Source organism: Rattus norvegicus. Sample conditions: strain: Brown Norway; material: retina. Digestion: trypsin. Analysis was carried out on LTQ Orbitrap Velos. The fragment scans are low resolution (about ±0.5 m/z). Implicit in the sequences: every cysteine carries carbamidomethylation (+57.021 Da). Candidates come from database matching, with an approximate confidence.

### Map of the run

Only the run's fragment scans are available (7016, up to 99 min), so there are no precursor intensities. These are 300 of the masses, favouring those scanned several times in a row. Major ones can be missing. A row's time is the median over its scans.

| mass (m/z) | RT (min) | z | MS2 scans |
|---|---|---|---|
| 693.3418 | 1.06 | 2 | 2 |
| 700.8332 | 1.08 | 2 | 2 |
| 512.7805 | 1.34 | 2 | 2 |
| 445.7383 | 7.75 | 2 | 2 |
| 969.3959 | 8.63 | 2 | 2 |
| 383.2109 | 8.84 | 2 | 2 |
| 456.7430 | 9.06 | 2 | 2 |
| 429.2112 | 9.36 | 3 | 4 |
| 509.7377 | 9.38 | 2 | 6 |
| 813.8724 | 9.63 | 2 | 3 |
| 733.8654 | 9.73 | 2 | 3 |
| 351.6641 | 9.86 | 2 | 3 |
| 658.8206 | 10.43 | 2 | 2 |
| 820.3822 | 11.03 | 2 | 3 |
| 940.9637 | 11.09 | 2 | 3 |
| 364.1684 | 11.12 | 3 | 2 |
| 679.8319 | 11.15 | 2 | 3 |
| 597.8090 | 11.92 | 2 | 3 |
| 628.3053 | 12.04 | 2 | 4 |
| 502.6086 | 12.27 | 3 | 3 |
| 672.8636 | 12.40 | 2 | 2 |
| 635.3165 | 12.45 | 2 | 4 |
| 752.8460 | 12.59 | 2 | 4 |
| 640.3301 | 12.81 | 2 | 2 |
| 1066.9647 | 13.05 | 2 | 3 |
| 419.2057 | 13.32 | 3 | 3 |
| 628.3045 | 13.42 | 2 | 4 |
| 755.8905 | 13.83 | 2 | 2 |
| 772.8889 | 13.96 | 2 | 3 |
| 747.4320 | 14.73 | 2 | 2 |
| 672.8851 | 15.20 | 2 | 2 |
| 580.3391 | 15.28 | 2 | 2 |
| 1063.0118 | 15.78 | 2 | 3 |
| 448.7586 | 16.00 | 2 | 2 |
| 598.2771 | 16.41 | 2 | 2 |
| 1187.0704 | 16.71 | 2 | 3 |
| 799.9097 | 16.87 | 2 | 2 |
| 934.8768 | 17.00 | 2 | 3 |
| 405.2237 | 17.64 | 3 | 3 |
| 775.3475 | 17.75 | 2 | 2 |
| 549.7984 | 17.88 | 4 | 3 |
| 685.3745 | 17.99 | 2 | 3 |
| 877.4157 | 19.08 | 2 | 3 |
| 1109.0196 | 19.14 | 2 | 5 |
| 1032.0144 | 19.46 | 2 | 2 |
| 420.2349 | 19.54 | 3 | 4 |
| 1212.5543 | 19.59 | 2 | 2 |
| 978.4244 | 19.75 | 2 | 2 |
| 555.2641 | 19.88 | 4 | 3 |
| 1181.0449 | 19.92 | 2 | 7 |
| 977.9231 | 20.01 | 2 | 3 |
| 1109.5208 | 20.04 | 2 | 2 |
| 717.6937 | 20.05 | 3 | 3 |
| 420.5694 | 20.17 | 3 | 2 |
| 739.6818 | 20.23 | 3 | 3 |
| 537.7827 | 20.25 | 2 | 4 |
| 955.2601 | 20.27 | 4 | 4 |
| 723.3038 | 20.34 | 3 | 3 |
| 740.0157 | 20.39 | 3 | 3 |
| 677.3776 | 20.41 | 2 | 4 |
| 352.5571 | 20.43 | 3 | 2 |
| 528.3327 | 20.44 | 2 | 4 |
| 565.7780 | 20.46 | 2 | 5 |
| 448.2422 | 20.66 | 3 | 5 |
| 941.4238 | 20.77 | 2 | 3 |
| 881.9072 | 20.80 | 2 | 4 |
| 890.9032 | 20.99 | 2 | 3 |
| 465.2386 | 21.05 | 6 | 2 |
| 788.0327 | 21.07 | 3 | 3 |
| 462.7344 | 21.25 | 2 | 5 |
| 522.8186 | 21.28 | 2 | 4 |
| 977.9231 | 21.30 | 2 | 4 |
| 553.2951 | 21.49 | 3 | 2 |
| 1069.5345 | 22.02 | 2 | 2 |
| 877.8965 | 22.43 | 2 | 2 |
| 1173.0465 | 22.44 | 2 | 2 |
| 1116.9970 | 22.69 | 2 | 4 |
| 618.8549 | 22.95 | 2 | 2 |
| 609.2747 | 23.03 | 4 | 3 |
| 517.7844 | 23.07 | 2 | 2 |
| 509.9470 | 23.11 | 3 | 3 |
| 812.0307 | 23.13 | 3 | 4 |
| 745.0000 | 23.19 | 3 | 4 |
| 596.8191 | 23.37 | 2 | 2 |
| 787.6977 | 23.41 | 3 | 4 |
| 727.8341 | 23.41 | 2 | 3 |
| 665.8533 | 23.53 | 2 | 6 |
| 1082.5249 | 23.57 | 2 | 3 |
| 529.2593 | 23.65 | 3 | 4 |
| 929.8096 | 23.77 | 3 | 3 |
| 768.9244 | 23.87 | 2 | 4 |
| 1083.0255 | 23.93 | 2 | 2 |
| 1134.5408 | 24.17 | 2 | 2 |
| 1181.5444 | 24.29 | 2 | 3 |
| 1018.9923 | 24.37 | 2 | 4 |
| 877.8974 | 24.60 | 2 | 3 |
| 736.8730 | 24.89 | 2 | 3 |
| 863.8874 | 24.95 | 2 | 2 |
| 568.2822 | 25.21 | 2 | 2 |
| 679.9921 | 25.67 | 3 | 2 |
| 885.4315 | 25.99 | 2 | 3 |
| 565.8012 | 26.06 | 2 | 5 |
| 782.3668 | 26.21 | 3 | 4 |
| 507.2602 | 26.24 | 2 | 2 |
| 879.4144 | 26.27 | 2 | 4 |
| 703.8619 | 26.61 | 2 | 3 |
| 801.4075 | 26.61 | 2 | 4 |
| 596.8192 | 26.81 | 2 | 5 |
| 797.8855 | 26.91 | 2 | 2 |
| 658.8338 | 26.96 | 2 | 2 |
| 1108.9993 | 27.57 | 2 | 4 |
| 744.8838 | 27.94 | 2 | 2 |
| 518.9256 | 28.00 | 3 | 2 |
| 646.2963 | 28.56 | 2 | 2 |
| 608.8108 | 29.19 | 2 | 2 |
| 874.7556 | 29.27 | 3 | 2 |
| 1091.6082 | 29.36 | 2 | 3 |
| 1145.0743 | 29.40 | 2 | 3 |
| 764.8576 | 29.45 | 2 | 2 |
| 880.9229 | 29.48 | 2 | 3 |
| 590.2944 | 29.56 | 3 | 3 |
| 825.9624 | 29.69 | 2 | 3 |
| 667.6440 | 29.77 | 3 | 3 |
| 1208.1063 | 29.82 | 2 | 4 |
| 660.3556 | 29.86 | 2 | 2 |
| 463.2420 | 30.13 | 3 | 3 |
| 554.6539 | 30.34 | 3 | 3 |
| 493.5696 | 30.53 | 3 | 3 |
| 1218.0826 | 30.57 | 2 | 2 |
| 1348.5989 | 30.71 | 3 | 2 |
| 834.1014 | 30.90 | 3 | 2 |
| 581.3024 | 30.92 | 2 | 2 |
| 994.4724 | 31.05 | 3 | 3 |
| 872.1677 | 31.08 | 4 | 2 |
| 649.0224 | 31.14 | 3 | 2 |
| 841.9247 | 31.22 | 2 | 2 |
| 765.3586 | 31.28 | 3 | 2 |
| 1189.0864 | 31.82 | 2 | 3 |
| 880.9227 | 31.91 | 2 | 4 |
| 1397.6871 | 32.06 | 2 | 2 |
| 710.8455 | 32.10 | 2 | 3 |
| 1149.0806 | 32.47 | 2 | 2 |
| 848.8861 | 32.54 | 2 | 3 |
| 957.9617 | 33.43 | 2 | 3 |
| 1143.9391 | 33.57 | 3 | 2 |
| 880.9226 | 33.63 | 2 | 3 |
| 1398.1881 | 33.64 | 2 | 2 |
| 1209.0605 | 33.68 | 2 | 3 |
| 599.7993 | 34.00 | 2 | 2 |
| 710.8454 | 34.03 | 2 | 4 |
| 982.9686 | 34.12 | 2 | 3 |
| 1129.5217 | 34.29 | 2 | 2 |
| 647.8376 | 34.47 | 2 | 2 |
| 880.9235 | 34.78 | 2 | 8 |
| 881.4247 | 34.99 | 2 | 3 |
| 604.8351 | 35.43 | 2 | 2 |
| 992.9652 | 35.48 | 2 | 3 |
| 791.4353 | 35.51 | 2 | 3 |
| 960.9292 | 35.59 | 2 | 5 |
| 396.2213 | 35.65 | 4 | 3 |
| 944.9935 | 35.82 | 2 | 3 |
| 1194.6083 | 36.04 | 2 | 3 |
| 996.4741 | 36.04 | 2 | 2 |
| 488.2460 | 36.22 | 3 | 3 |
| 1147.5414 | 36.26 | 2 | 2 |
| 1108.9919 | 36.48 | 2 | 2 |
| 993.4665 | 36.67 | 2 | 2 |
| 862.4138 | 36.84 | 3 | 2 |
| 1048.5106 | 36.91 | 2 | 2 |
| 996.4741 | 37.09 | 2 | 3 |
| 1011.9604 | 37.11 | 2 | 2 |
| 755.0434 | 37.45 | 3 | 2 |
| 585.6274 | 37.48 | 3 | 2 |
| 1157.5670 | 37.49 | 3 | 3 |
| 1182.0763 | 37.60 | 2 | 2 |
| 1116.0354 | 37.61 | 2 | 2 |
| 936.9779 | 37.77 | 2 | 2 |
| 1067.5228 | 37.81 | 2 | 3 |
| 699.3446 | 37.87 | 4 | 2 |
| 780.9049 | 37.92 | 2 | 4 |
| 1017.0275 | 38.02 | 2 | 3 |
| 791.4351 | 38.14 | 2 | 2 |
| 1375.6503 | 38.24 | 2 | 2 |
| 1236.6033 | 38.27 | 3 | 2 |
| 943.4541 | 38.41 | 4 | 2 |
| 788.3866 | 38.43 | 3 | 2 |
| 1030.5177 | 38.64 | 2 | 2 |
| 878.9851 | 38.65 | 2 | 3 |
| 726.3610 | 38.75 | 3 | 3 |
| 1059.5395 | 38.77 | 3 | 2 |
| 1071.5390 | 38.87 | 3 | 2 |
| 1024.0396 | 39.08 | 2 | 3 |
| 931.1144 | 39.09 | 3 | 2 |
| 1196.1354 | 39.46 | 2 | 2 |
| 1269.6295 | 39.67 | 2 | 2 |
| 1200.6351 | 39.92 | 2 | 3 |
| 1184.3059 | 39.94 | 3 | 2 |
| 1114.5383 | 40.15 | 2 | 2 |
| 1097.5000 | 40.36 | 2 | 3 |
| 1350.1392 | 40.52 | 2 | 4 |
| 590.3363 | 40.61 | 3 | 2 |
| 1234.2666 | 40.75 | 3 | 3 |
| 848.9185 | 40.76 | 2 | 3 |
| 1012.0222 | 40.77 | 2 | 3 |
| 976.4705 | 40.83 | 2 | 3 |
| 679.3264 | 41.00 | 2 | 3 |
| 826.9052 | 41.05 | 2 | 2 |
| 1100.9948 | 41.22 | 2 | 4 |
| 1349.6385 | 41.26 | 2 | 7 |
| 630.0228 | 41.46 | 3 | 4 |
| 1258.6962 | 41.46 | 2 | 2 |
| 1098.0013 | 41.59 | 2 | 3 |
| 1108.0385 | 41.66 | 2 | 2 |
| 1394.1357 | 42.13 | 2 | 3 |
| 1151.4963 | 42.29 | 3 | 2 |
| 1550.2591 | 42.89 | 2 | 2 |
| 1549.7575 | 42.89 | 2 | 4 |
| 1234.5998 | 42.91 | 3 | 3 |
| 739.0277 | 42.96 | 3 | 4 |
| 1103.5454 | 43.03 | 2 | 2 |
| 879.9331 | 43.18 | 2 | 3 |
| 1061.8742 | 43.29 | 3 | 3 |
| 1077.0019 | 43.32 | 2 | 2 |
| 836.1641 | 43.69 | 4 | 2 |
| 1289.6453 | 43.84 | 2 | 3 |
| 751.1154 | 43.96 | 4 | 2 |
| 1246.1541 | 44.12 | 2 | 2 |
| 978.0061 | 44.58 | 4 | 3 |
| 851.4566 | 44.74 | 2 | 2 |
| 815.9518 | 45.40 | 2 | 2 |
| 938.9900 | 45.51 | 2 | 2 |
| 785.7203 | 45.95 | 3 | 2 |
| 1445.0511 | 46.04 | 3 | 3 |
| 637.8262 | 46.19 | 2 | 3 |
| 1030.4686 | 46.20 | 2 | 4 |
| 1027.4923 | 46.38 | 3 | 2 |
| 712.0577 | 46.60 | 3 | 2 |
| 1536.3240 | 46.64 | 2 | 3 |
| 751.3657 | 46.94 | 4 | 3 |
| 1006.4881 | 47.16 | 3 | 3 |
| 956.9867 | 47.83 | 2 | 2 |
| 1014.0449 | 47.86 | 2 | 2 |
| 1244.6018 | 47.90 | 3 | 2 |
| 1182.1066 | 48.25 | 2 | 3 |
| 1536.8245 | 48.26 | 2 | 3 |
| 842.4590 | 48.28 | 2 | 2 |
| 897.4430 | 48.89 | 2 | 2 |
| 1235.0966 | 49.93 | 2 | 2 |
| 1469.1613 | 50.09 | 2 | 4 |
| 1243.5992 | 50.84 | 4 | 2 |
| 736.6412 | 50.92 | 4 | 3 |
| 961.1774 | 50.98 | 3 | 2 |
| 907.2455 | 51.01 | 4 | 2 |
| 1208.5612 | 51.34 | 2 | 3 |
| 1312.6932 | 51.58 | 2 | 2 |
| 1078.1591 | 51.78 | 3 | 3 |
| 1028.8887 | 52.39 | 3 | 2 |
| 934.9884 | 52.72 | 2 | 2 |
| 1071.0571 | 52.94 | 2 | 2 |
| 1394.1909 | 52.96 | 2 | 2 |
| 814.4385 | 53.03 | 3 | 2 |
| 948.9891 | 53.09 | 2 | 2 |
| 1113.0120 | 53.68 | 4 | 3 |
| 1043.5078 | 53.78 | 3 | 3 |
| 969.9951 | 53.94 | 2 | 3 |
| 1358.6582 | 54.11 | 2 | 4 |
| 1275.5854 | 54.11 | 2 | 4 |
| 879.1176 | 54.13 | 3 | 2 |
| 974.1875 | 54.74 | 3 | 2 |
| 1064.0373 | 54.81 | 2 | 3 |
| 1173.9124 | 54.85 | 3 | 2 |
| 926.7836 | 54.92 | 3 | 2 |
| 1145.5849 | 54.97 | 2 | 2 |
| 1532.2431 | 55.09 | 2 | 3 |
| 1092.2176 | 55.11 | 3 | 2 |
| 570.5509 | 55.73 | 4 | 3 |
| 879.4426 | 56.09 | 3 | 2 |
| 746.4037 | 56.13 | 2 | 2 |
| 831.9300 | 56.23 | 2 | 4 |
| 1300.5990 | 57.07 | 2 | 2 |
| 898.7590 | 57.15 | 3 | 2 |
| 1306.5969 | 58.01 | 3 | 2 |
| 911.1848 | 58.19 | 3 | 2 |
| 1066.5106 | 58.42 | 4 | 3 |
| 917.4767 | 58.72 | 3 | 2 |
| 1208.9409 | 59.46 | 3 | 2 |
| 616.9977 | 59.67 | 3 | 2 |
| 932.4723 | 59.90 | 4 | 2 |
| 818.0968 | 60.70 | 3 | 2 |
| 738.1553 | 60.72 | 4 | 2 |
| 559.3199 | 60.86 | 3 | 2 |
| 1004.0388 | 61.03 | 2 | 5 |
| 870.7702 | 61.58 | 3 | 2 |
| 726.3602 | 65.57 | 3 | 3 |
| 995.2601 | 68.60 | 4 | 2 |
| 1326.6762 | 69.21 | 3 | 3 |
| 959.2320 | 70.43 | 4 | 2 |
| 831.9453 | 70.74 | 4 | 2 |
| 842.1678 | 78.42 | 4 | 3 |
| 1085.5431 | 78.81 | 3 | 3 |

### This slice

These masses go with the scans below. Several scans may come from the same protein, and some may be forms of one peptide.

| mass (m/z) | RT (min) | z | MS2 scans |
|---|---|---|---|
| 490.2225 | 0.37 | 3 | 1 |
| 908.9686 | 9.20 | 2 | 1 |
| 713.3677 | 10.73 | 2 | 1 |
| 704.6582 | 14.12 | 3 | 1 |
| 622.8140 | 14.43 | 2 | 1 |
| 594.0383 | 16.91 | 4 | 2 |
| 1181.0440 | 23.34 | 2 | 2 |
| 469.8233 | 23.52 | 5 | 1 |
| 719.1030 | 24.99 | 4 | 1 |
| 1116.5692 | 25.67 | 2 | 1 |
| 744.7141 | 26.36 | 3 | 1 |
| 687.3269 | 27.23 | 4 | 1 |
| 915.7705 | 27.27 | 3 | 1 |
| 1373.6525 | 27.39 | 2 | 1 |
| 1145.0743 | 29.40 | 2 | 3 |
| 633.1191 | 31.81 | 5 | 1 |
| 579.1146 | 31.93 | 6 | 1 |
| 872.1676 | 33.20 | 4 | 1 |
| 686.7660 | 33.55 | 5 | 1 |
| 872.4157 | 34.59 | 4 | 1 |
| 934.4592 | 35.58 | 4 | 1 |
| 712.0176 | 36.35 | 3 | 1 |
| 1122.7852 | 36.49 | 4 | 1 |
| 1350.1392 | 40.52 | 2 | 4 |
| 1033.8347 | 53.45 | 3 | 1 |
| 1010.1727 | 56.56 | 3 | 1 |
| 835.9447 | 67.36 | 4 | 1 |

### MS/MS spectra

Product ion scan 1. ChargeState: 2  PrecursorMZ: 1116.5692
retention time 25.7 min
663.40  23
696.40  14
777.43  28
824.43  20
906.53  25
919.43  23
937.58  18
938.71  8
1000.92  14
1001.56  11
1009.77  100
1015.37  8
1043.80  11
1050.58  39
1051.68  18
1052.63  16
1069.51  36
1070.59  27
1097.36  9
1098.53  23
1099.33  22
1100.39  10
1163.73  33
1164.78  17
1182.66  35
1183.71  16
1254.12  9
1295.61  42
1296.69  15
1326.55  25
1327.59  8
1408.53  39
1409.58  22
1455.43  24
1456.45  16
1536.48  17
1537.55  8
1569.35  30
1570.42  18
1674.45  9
Assignments:
663.40 y_6
777.43 y_7 +N
906.53 y_8 +E
1069.51 y_9 +Y
1182.66 y_10 +L
1295.61 y_11 +I
1408.53 y_12 +I
1009.77 y_17^2
696.40 b_6
824.43 b_7 +K
937.58 b_8 +I
1050.58 b_9 +I
1163.73 b_10 +L
1326.55 b_11 +Y
1015.37 b_17^2
1043.80 b_18^2 +G
919.43 b_8-H2O
938.71 b_8+i
1051.68 b_9+i
1070.59 y_9+i
1164.78 b_10+i
1183.71 y_10+i
1296.69 y_11+i
1327.59 b_11+i
1409.58 y_12+i
Best match: VDSQEHKIILYENPNFTGK
Confidence: 0.99
From: Beta-crystallin B2 (Crybb2, P62697)

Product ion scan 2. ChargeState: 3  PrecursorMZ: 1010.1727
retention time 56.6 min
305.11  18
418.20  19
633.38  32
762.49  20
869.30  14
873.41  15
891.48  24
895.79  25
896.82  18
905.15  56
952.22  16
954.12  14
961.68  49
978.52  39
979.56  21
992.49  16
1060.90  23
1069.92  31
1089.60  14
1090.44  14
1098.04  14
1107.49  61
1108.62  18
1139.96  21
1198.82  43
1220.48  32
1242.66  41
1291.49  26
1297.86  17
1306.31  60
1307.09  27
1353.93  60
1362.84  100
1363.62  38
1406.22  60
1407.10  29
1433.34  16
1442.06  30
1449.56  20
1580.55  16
Assignments:
305.11 y_3 +SAK
418.20 y_4 +I
633.38 y_6 +SQ
762.49 y_7 +E
891.48 y_8 +E
978.52 y_9 +S
1107.49 y_10 +E
1220.48 y_11 +L
869.30 b_14^2
905.15 b_15^2 +A
961.68 b_16^2 +L
1069.92 b_18^2 +ES
1198.82 b_20^2 +EE
1306.31 b_22^2 +SQ
1362.84 b_23^2 +I
1406.22 b_24^2 +S
1442.06 b_25^2 +A
873.41 y_8-H2O
1089.60 y_10-H2O
1353.93 b_23-H2O^2
1108.62 y_10+i
Best match: QLEDNIQRLEQEIQALESEESQISAK
Confidence: 0.90
From: Paralemmin A kinase anchor protein (Pakap, A0A8I6A5A3)

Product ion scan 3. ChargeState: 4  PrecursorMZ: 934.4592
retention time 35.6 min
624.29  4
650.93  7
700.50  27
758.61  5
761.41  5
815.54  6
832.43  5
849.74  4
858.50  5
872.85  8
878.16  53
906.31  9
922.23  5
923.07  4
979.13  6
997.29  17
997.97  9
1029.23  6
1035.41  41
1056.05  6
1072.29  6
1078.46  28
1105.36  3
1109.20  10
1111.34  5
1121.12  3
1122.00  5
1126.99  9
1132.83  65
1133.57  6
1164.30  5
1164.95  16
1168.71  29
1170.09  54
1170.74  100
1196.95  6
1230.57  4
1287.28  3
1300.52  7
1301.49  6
Assignments:
624.29 y_5
761.41 y_6 +H
832.43 y_7 +A
1300.52 y_11
650.93 y_11^2
700.50 y_12^2 +V
872.85 y_15^2 +DDD
979.13 y_17^2 +IV
1109.20 y_19^2 +ME
878.16 y_23^3
997.29 y_26^3 +PNF
1035.41 y_27^3 +N
1078.46 y_28^3 +E
1132.83 y_29^3 +Y
1168.71 b_20^2
1301.49 y_11+i
Best match: IILYENPNFTGKKMEIVDDDVPSFHAHGYQEK
Confidence: 0.99
From: Beta-crystallin B2 (Crybb2, P62697)

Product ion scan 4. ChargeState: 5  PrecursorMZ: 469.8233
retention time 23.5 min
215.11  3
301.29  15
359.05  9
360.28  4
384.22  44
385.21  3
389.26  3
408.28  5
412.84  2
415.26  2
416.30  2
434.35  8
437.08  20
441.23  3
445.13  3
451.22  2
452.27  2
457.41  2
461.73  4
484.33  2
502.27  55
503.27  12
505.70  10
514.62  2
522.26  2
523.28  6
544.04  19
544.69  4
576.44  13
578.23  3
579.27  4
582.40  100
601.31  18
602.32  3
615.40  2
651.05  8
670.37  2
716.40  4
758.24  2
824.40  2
Assignments:
651.05 y_11^2
544.04 y_14^3 +DDV
582.40 y_15^3 +D
389.26 b_3 +KME
502.27 b_4 +I
601.31 b_5 +V
301.29 b_5^2
716.40 b_6 +D
359.05 b_6^2
576.44 y_15-H2O^3
505.70 y_13^3 or b_13^3
503.27 b_4+i
Best match: KMEIVDDDVPSFHAHGYQEK
Confidence: 0.90
From: Beta-crystallin B2 (Crybb2, P62697)

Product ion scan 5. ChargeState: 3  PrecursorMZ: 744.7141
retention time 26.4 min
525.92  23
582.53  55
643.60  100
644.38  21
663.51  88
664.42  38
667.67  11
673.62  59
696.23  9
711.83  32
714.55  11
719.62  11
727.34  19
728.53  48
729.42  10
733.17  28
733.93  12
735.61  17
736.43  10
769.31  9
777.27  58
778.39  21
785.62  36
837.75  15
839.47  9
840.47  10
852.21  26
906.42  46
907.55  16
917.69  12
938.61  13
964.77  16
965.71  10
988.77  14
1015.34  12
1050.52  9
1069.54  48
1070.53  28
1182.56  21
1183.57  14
The same neutral mass as scan 1, in a different charge state. Shared peaks include that scan's b_9, b_17^2, y_6, y_7, y_8, y_9 and y_10.
Assignments:
663.51 y_6
777.27 y_7 +N
906.42 y_8 +E
1069.54 y_9 +Y
1182.56 y_10 +L
769.31 y_13^2 +KII
837.75 y_14^2 +H
673.62 y_17^3 +SQE
711.83 y_18^3 +D
1050.52 b_9
525.92 b_9^2
582.53 b_10^2 +L
728.53 b_12^2 +YE
785.62 b_13^2 +N
964.77 b_16^2 +PNF
643.60 b_16^3
1015.34 b_17^2 +T
664.42 y_6+i
778.39 y_7+i
907.55 y_8+i
1070.53 y_9+i
1183.57 y_10+i
Best match: VDSQEHKIILYENPNFTGK
Confidence: 0.99
From: Beta-crystallin B2 (Crybb2, P62697)

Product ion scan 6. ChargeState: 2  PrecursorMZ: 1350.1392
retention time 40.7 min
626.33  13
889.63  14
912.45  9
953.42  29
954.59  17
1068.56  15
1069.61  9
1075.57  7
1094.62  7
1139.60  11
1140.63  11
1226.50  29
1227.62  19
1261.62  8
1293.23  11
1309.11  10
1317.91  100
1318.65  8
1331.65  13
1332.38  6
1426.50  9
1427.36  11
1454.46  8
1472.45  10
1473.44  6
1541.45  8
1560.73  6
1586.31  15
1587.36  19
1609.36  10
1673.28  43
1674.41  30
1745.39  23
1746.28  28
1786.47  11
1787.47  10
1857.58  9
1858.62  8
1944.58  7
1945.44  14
Assignments: none made
Best match: unassigned

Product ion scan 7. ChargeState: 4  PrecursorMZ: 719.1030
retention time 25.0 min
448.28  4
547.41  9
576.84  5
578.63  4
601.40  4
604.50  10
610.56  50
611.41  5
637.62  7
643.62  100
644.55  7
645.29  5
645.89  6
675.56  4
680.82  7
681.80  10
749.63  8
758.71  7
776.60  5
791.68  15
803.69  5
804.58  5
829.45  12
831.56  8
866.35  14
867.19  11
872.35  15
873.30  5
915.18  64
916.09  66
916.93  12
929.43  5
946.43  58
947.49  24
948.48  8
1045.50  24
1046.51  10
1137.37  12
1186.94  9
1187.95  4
Assignments:
448.28 y_4
547.41 y_5 +V
675.56 y_6 +K
804.58 y_7 +E
576.84 y_10^2 +GYQ
645.29 y_11^2 +H
680.82 y_12^2 +A
749.63 y_13^2 +H
915.18 y_16^2 +PSF
610.56 y_16^3
643.62 y_17^3 +V
681.80 y_18^3 +D
1137.37 y_20^2 +DD
1186.94 y_21^2 +V
791.68 y_21^3
829.45 y_22^3 +I
872.35 y_23^3 +E
916.09 y_24^3 +M
601.40 b_5
831.56 b_7 +DD
946.43 b_8 +D
1045.50 b_9 +V
604.50 y_16-H2O^3
929.43 b_8-NH3
866.35 y_15^2 or y_23-H2O^3
947.49 b_8+i
1046.51 b_9+i
Best match: KMEIVDDDVPSFHAHGYQEKVSSVR
Confidence: 0.99
From: Beta-crystallin B2 (Crybb2, P62697)

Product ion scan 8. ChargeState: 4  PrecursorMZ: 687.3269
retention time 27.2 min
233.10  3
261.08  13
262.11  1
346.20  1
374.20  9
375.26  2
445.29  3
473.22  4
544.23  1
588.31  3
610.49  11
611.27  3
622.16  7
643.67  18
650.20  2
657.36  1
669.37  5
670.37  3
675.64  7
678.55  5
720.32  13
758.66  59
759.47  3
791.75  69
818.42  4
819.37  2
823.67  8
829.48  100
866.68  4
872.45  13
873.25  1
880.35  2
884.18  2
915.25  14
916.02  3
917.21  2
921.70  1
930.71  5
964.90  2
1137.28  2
Relative to scan 7, the neutral mass is about 127.10 Da lighter. Recurring here: scan 7's y_6, y_16^2, y_17^3, y_21^3, y_22^3 and y_23^3.
Assignments:
675.64 y_6
915.25 y_16^2
643.67 y_17^3 +V
758.66 y_20^3 +DDD
791.75 y_21^3 +V
829.48 y_22^3 +I
872.45 y_23^3 +E
261.08 b_2 +ME
374.20 b_3 +I
473.22 b_4 +V
588.31 b_5 +D
818.42 b_7 +DD
233.10 a_2
445.29 a_4
375.26 b_3+i
819.37 b_7+i
Best match: MEIVDDDVPSFHAHGYQ[Deamidated]EKVSSVR
Confidence: 0.50
Could also be: MEIVDDDVPSFHAHGYQEKVSSVR with an M+1 precursor, probability 0.30
From: Beta-crystallin B2 (Crybb2, P62697), if the peptide is right

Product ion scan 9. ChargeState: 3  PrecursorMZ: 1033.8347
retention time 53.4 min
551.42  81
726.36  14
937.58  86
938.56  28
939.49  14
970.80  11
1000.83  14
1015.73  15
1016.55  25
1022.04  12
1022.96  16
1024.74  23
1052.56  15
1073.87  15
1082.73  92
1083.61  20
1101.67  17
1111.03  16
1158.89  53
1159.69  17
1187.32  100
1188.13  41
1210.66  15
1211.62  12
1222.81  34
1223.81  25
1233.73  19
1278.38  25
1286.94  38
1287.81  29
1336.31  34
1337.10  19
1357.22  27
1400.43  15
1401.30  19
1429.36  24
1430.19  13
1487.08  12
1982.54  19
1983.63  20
Assignments:
1158.89 y_19^2
1187.32 y_20^2 +G
1286.94 y_22^2 +QA
1336.31 y_23^2 +V
726.36 b_8
1101.67 y_18-H2O^2
1278.38 y_22-H2O^2
1222.81 b_13 or y_21^2
Best match: AGSVLVQAGPWVGYEQAN[Deamidated]CKGEQFVFEK
Confidence: 0.20
Could also be: AGSVLVQAGPWVGYEQANCKGEQ[Deamidated]FVFEK, probability 0.15; AGSVLVQAGPWVGYEQ[Deamidated]ANCKGEQFVFEK, probability 0.15
From: Beta-crystallin B2 (Crybb2, P62697), if the peptide is right

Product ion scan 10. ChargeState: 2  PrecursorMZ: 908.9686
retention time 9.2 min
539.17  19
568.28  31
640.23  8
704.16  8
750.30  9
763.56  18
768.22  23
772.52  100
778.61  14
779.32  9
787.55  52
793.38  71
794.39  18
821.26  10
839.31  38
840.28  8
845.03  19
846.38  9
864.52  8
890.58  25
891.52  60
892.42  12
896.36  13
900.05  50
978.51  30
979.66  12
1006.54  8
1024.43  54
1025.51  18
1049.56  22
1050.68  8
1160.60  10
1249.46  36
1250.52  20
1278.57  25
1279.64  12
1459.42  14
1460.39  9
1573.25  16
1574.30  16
Assignments:
568.28 y_5
793.38 y_7 +PQ
978.51 y_9 +GK
1049.56 y_10 +A
1278.57 y_12 +TQ
704.16 y_13^2 +Q
772.52 y_14^2 +H
539.17 b_5
640.23 b_6 +T
768.22 b_7 +Q
839.31 b_8 +A
896.36 b_9 +G
1024.43 b_10 +K
1249.46 b_12 +PQ
787.55 b_15^2 +PLN
1160.60 y_11-NH3
763.56 y_14-H2O^2
864.52 y_16-H2O^2
750.30 b_7-H2O
821.26 b_8-H2O
1006.54 b_10-H2O
900.05 p-H2O^2
794.39 y_7+i
840.28 b_8+i
979.66 y_9+i
1025.51 b_10+i
1050.68 y_10+i
1250.52 b_12+i
1279.64 y_12+i
Best match: ASDHQTQAGKPQPLNPK
Confidence: 0.99
From: Beta-crystallin B2 (Crybb2, P62697)

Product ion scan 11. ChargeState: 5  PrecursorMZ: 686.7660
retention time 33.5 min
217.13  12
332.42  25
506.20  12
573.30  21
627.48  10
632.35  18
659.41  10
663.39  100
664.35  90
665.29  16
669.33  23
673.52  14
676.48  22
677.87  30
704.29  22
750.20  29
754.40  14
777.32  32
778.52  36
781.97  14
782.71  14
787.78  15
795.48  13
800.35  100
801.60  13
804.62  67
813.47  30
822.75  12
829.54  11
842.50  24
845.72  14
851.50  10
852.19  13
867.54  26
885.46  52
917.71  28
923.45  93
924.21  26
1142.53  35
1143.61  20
Against scan 5, this peptide measures about 1197.67 Da heavier. Recurring here: that scan's y_6, y_7 and y_17^3.
Assignments:
663.39 y_6
332.42 y_6^2
777.32 y_7 +N
673.52 y_17^3
217.13 b_2 +TD
704.29 b_7
885.46 b_23^3
923.45 b_24^3 +N
573.30 b_6-H2O
750.20 b_20^3 or b_14^2
787.78 b_21^3 or y_20^3
842.50 b_8-H2O or b_22^3
Best match: TDSLSSLRPIKVDSQEHKIILYENPNFTGK
Confidence: 0.90
From: Beta-crystallin B2 (Crybb2, P62697)

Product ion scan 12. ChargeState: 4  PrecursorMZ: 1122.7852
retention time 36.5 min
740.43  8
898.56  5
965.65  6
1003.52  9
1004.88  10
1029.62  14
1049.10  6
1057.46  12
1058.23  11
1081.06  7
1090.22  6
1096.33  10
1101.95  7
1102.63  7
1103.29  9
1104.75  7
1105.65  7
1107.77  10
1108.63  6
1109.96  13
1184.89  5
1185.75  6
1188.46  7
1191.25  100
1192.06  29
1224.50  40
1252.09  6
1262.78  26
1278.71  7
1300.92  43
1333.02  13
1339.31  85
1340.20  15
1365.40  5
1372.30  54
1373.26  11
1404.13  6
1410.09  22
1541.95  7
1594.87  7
Assignments:
1003.52 y_8
1102.63 y_9 +V
965.65 y_25^3
1191.25 y_31^3
1300.92 y_34^3 +DDV
1339.31 y_35^3 +D
1372.30 y_36^3 +V
1333.02 b_35^3 or y_35-H2O^3
1410.09 y_37^3 or y_24-H2O^2
Best match: MEIVDDDVPSFHAHGYQEKVSSVRVQSGTWVGYQYPGYR with an M+1 precursor
Confidence: 0.85
From: Beta-crystallin B2 (Crybb2, P62697)

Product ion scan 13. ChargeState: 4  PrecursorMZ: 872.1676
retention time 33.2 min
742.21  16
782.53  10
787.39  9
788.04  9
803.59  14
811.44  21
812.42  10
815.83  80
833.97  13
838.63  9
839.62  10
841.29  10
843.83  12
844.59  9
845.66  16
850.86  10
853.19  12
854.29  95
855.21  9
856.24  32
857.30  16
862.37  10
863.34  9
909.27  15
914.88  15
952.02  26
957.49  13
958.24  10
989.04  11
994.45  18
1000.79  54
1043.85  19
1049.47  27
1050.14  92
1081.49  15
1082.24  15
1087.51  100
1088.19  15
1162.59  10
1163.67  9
Assignments:
1000.79 y_26^3
1087.51 y_28^3 +IF
1162.59 y_10 or b_20^2
Best match: IIIFEQENFQGHSHELSGPCPNLKETGM[Oxidation]EK
Confidence: 0.90
From: Beta-crystallin B2 (Crybb2, P62697)

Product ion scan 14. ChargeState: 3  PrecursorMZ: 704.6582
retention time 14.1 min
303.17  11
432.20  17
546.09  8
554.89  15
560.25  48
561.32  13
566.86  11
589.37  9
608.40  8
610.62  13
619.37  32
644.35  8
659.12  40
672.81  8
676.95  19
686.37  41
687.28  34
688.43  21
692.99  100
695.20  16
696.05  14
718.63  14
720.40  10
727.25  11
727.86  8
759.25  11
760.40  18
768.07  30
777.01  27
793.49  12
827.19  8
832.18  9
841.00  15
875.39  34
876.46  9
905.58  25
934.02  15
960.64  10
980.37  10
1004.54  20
Assignments:
303.17 y_3 +GAR
432.20 y_4 +E
560.25 y_5 +Q
760.40 y_7 +TV
875.39 y_8 +D
1004.54 y_9 +E
566.86 y_10^2 +Q
608.40 b_5
980.37 b_8 +EDQ
554.89 b_9^2 +Q
619.37 b_10^2 +E
676.95 b_11^2 +D
727.25 b_12^2 +T
777.01 b_13^2 +V
841.00 b_14^2 +Q
905.58 b_15^2 +E
934.02 b_16^2 +G
720.40 b_6-NH3
768.07 b_13-H2O^2
960.64 b_17-H2O^2
561.32 y_5+i
876.46 y_8+i
Best match: QHTQLEDQQEDTVQEGAR
Confidence: 0.99
From: Ciliary rootlet coiled-coil, rootletin (Crocc, A0A8I5ZM97)

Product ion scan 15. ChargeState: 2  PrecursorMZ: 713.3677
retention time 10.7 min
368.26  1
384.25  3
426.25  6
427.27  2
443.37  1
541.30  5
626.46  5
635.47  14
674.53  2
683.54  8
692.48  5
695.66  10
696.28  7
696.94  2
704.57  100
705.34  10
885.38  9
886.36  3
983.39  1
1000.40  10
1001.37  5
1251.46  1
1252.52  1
Assignments:
885.38 y_6
1000.40 y_7 +D
635.47 y_9^2 +IR
426.25 b_3 +RIR
541.30 b_4 +D
983.39 y_7-NH3
704.57 p-H2O^2
427.27 b_3+i
886.36 y_6+i
1001.37 y_7+i
Best match: RIRDMQWHQR
Confidence: 0.99
From: Beta-crystallin B2 (Crybb2, P62697)

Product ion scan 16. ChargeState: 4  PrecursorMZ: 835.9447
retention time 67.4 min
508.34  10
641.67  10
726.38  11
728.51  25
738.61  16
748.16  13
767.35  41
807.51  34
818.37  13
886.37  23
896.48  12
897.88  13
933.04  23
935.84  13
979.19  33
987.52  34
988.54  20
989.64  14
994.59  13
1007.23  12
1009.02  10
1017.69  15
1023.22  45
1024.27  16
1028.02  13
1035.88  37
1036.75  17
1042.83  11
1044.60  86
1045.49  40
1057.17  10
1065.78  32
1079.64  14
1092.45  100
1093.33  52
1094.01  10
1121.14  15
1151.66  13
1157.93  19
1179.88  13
Assignments:
508.34 y_4
726.38 y_6 +AF
987.52 y_9 +GGM[Oxidation]
1044.60 y_10 +G
1035.88 b_18^2
1092.45 b_19^2 +I
988.54 y_9+i
1045.49 y_10+i
Best match: VADKIQLINNMLDKVNEMIIGGGM[Oxidation]AFTFLK with an M+1 precursor
Confidence: 0.90
From: Phosphoglycerate kinase 1 (Pgk1, P16617)

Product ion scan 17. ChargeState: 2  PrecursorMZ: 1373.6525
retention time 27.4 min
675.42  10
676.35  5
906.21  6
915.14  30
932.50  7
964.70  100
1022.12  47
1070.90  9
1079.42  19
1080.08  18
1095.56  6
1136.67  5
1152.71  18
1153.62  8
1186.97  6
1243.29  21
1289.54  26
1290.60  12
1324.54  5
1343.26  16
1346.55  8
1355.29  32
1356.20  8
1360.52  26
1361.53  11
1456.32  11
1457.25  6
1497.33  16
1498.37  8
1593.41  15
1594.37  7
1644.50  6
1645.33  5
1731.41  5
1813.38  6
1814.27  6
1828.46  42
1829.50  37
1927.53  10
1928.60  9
Assignments:
675.42 y_6
932.50 y_8 +QE
1095.56 y_9 +Y
1289.54 y_11 +HG
1360.52 y_12 +A
1497.33 y_13 +H
1644.50 y_14 +F
1731.41 y_15 +S
1828.46 y_16 +P
1927.53 y_17 +V
964.70 y_17^2
1022.12 y_18^2 +D
1079.42 y_19^2 +D
1136.67 y_20^2 +D
1243.29 y_22^2 +IV
1456.32 b_13
1593.41 b_14 +H
1813.38 b_16 +GY
915.14 y_16^2 or y_8-NH3
676.35 y_6+i
1290.60 y_11+i
1361.53 y_12+i
1457.25 b_13+i
1498.37 y_13+i
1594.37 b_14+i
1645.33 y_14+i
1814.27 b_16+i
1829.50 y_16+i
1928.60 y_17+i
Best match: MEIVDDDVPSFHAHGYQEKVSSVR with an M+1 precursor
Confidence: 0.99
From: Beta-crystallin B2 (Crybb2, P62697)

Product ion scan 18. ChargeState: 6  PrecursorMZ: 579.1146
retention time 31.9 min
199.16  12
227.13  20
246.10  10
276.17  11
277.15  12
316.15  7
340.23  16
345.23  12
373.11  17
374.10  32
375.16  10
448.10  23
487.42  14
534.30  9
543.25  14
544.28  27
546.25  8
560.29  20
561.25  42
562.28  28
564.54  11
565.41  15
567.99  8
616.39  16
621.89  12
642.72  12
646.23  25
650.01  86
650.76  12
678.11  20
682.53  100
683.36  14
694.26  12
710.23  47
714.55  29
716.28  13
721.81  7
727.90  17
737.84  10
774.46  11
Assignments:
276.17 y_2 +EK
694.26 y_6
774.46 y_14^2
227.13 b_2 +II
340.23 b_3 +I
487.42 b_4 +F
616.39 b_5 +E
567.99 b_9^2
199.16 a_2
Best match: IIIFEQENFQGHSHELSGPCPNLKETGMEK
Confidence: 0.90
From: Beta-crystallin B2 (Crybb2, P62697)

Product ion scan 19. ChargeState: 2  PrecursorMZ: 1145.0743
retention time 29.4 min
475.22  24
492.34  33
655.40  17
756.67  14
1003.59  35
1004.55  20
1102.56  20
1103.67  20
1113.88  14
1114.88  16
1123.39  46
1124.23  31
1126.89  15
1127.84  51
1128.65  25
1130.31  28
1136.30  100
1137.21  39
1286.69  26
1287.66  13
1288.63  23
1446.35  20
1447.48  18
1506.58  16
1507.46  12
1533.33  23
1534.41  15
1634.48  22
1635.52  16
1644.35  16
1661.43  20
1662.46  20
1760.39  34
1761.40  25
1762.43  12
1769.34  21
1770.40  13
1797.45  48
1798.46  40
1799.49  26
Assignments:
1446.35 y_12
1533.33 y_13 +S
1661.43 y_14 +Q
1760.39 y_15 +V
1506.58 b_14
1634.48 b_15 +Q
1797.45 b_16 +Y
1644.35 y_14-NH3
1447.48 y_12+i
1507.46 b_14+i
1534.41 y_13+i
1635.52 b_15+i
1662.46 y_14+i
1761.40 y_15+i
1798.46 b_16+i
Best match: VSSVRVQSGTWVGYQYPGYR
Confidence: 0.99
From: Beta-crystallin B2 (Crybb2, P62697)

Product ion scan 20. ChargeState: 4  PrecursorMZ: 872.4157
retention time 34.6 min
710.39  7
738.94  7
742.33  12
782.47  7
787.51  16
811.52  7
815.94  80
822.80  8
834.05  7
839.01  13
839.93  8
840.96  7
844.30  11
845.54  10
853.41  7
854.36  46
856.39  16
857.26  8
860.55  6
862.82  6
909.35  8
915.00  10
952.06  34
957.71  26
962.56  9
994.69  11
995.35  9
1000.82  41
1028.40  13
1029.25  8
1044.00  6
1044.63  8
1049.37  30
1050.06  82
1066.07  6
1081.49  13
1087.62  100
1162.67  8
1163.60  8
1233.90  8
Assignments:
738.94 y_13^2
782.47 y_14^2 +S
839.01 y_15^2 +L
742.33 y_20^3
915.00 y_24^3
957.71 y_25^3 +Q
1000.82 y_26^3 +E
1087.62 y_28^3 +IF
856.39 b_7-NH3
1162.67 y_10 or b_20^2
857.26 b_7-NH3+i
Best match: IIIFEQENFQGHSHELSGPCPNLKETGM[Oxidation]EK with an M+1 precursor
Confidence: 0.50
Could also be: IIIFEQEN[Deamidated]FQGHSHELSGPCPNLKETGM[Oxidation]EK, probability 0.10; IIIFEQ[Deamidated]ENFQGHSHELSGPCPNLKETGM[Oxidation]EK, probability 0.05; IIIFEQENFQ[Deamidated]GHSHELSGPCPNLKETGM[Oxidation]EK, probability 0.05
From: Beta-crystallin B2 (Crybb2, P62697), if the peptide is right

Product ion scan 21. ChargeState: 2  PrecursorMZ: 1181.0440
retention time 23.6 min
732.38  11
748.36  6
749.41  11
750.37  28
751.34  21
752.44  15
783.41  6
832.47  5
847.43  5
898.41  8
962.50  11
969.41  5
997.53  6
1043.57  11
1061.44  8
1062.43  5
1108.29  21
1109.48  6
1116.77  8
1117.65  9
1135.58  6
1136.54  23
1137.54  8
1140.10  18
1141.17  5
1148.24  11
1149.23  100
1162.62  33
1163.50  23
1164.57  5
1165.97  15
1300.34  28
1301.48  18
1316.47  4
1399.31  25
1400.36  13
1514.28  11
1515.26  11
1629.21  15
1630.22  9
Assignments:
832.47 y_7
969.41 y_8 +H
1300.34 y_11 +PSF
732.38 b_6
847.43 b_7 +D
962.50 b_8 +D
1061.44 b_9 +V
1116.77 y_9 or y_19^2
1062.43 b_9+i
1301.48 y_11+i
Best match: KM[Oxidation]EIVDDDVPSFHAHGYQEK
Confidence: 0.90
From: Beta-crystallin B2 (Crybb2, P62697)

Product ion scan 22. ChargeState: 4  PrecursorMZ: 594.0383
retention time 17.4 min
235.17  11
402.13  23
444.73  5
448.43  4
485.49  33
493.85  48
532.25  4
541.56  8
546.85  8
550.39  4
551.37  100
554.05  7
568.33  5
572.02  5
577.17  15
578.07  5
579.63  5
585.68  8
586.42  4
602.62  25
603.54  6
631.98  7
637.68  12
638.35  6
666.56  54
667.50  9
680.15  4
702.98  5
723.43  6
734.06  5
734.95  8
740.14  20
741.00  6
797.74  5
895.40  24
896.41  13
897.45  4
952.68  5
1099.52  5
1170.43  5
Assignments:
485.49 y_8^2
554.05 y_9^2 +H
602.62 y_10^2 +P
402.13 y_10^3
666.56 y_12^2 +GA
444.73 y_12^3
740.14 y_13^2 +F
493.85 y_13^3
797.74 y_14^2 +D
680.15 y_18^3
895.40 b_8
448.43 b_8^2
1099.52 b_10 +FG
550.39 b_10^2
1170.43 b_11 +A
585.68 b_11^2
702.98 b_13^2 +PH
541.56 b_10-H2O^2 or b_10-NH3^2
637.68 y_17^3 or y_11^2
896.41 b_8+i
Best match: GDYKDNSDFGAPHPQVQSVRR
Confidence: 0.99
From: Beta-crystallin B2 (Crybb2, P62697)

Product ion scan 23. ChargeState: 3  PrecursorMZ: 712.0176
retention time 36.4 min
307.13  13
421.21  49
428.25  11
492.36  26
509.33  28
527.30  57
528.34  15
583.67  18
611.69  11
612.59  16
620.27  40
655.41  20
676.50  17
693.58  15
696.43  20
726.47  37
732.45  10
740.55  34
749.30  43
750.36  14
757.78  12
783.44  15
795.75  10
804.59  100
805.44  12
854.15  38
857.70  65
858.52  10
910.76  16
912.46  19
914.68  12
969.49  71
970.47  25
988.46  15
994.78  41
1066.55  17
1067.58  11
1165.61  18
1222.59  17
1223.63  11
Assignments:
307.13 y_2 +CK
421.21 y_3 +N
492.36 y_4 +A
620.27 y_5 +Q
749.30 y_6 +E
912.46 y_7 +Y
969.49 y_8 +G
676.50 y_11^2 +PWV
740.55 y_13^2 +AG
804.59 y_14^2 +Q
854.15 y_15^2 +V
910.76 y_16^2 +L
428.25 b_5
527.30 b_6 +V
655.41 b_7 +Q
726.47 b_8 +A
783.44 b_9 +G
1066.55 b_11 +PW
1165.61 b_12 +V
583.67 b_12^2
1222.59 b_13 +G
693.58 b_14^2 +Y
757.78 b_15^2 +E
857.70 b_17^2 +QA
914.68 b_18^2 +N
994.78 b_19^2 +C
509.33 b_6-H2O
528.34 b_6+i
750.36 y_6+i
970.47 y_8+i
1067.58 b_11+i
1223.63 b_13+i
Best match: AGSVLVQAGPWVGYEQANCK
Confidence: 0.99
From: Beta-crystallin B2 (Crybb2, P62697)

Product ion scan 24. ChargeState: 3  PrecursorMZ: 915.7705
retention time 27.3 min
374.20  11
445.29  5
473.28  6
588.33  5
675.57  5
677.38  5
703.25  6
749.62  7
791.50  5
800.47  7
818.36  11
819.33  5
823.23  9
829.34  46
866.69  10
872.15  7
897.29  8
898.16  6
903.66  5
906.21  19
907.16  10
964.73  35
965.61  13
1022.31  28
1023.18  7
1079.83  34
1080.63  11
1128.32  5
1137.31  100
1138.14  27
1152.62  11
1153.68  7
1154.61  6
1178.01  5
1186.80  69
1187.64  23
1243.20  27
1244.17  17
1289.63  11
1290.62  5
Relative to scan 7, the neutral mass is about 128.09 Da lighter. Shared peaks include scan 7's y_6, y_13^2, y_20^2, y_21^2, y_21^3 and y_22^3. Shifted by that mass: scan 7's b_5 to 473.28 (b_4 here), b_7 to 703.25 (b_6 here), b_8 to 818.36 (b_7 here).
Assignments:
675.57 y_6
1152.62 y_10
1289.63 y_11 +H
749.62 y_13^2 +HA
823.23 y_14^2 +F
866.69 y_15^2 +S
964.73 y_17^2 +VP
1022.31 y_18^2 +D
1079.83 y_19^2 +D
1137.31 y_20^2 +D
1186.80 y_21^2 +V
791.50 y_21^3
1243.20 y_22^2 +I
829.34 y_22^3
374.20 b_3 +MEI
473.28 b_4 +V
588.33 b_5 +D
703.25 b_6 +D
818.36 b_7 +D
906.21 y_16-H2O^2
800.47 b_7-H2O
445.29 a_4
819.33 b_7+i
1153.68 y_10+i
1290.62 y_11+i
Best match: MEIVDDDVPSFHAHGYQEKVSSVR
Confidence: 0.99
From: Beta-crystallin B2 (Crybb2, P62697)

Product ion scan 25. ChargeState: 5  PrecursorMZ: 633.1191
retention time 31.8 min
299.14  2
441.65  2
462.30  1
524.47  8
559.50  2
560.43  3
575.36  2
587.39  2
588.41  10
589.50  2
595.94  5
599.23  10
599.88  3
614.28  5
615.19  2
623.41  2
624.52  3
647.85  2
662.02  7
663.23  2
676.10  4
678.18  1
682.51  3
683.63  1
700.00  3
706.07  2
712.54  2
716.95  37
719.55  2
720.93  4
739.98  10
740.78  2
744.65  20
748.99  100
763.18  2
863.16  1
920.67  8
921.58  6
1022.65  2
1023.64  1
Assignments:
588.41 y_5
524.47 y_9^2
662.02 y_12^2 +FGA
720.93 y_19^3
739.98 y_20^3 +G
299.14 b_3 +GLQ
559.50 b_10^2
920.67 b_16^2
589.50 y_5+i
Best match: GLQYLLEKGDYKDNSDFGAPHPQVQSVR
Confidence: 0.90
From: Beta-crystallin B2 (Crybb2, P62697)

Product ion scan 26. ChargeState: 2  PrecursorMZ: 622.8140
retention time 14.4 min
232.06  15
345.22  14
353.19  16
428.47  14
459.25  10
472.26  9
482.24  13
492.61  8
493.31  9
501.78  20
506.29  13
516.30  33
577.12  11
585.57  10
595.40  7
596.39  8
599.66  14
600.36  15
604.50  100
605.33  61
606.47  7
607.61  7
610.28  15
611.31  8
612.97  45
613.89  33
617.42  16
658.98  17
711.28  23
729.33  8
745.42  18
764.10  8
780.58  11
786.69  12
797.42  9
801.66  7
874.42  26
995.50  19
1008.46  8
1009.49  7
Assignments:
232.06 y_2 +GR
345.22 y_3 +L
459.25 y_4 +N
516.30 y_5 +G
617.42 y_6 +T
745.42 y_7 +Q
874.42 y_8 +E
501.78 y_9^2 +Q
729.33 b_6
600.36 y_6-NH3
353.19 b_3-H2O
482.24 b_4-H2O
610.28 b_5-H2O
711.28 b_6-H2O
995.50 b_9-H2O
472.26 a_4
Best match: ELQEQTGNLGR
Confidence: 0.99
From: Ciliary rootlet coiled-coil, rootletin (Crocc, A0A8I5ZM97)

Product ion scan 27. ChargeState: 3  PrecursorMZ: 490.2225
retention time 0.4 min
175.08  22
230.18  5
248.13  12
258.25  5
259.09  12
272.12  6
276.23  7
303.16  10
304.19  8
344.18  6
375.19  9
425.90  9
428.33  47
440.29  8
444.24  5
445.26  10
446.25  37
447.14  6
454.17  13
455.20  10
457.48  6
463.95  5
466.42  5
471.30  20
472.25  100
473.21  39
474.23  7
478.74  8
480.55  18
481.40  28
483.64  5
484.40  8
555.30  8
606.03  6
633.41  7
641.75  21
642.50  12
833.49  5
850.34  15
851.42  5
Assignments:
175.08 y_1 +R
303.16 y_2 +Q
440.29 y_3 +H
555.30 y_4 +D
463.95 y_7^2 +QNE
641.75 y_10^2 +AER
428.33 y_10^3
258.25 b_3 +ADA
272.12 b_5^2 +ER
230.18 a_3
484.40 p-H2O^3
Best match: ADAERQNEDHQR
Confidence: 0.99
From: Keratin, type I cytoskeletal 12 (Krt12, Q6IFW5) (or a close relative), a common contaminant

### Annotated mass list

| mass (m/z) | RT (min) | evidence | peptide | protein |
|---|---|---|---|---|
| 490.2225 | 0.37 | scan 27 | ADAERQNEDHQR | Krt12 (or a close relative), a contaminant |
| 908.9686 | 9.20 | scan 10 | ASDHQTQAGKPQPLNPK | Crybb2 |
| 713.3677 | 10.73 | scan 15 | RIRDMQWHQR | Crybb2 |
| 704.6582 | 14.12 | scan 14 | QHTQLEDQQEDTVQEGAR | Crocc |
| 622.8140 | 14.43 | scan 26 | ELQEQTGNLGR | Crocc |
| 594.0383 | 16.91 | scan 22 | GDYKDNSDFGAPHPQVQSVRR | Crybb2 |
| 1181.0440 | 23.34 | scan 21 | KM[Oxidation]EIVDDDVPSFHAHGYQEK | Crybb2 |
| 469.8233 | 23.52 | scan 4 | KMEIVDDDVPSFHAHGYQEK | Crybb2 |
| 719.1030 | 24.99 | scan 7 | KMEIVDDDVPSFHAHGYQEKVSSVR | Crybb2 |
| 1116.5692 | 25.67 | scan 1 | VDSQEHKIILYENPNFTGK | Crybb2 |
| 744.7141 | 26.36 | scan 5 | VDSQEHKIILYENPNFTGK | Crybb2 |
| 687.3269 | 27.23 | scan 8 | MEIVDDDVPSFHAHGYQ[Deamidated]EKVSSVR (uncertain) | Crybb2, if the peptide is right |
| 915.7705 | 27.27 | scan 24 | MEIVDDDVPSFHAHGYQEKVSSVR | Crybb2 |
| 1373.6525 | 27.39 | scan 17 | MEIVDDDVPSFHAHGYQEKVSSVR with an M+1 precursor | Crybb2 |
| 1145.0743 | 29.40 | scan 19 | VSSVRVQSGTWVGYQYPGYR | Crybb2 |
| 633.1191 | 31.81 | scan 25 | GLQYLLEKGDYKDNSDFGAPHPQVQSVR | Crybb2 |
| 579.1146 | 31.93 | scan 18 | IIIFEQENFQGHSHELSGPCPNLKETGMEK | Crybb2 |
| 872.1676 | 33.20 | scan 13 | IIIFEQENFQGHSHELSGPCPNLKETGM[Oxidation]EK | Crybb2 |
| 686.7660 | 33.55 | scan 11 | TDSLSSLRPIKVDSQEHKIILYENPNFTGK | Crybb2 |
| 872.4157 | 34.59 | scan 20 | IIIFEQENFQGHSHELSGPCPNLKETGM[Oxidation]EK with an M+1 precursor (only a guess) | Crybb2, if the peptide is right |
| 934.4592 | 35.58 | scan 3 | IILYENPNFTGKKMEIVDDDVPSFHAHGYQEK | Crybb2 |
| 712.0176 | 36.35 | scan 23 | AGSVLVQAGPWVGYEQANCK | Crybb2 |
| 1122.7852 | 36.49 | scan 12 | MEIVDDDVPSFHAHGYQEKVSSVRVQSGTWVGYQYPGYR with an M+1 precursor | Crybb2 |
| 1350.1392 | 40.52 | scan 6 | unassigned | - |
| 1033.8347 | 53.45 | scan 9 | AGSVLVQAGPWVGYEQAN[Deamidated]CKGEQFVFEK (only a guess) | Crybb2, if the peptide is right |
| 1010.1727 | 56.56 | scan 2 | QLEDNIQRLEQEIQALESEESQISAK | Pakap |
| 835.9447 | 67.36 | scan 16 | VADKIQLINNMLDKVNEMIIGGGM[Oxidation]AFTFLK with an M+1 precursor | Pgk1 |

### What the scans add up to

- Scans 1, 3, 4, 5, 7, 10, 11, 12, 13, 15, 17, 18, 19, 21, 22, 23, 24 and 25: 14 peptides of Beta-crystallin B2 (Crybb2, P62697). These scans cover residues 2-68 and 91-198 of its 205 residues. Scans 8, 9 and 20 may belong here too.
- Scans 14 and 26: 2 peptides of Ciliary rootlet coiled-coil, rootletin (Crocc, A0A8I5ZM97). These scans cover residues 641-658 and 1139-1149 of its 1986 residues.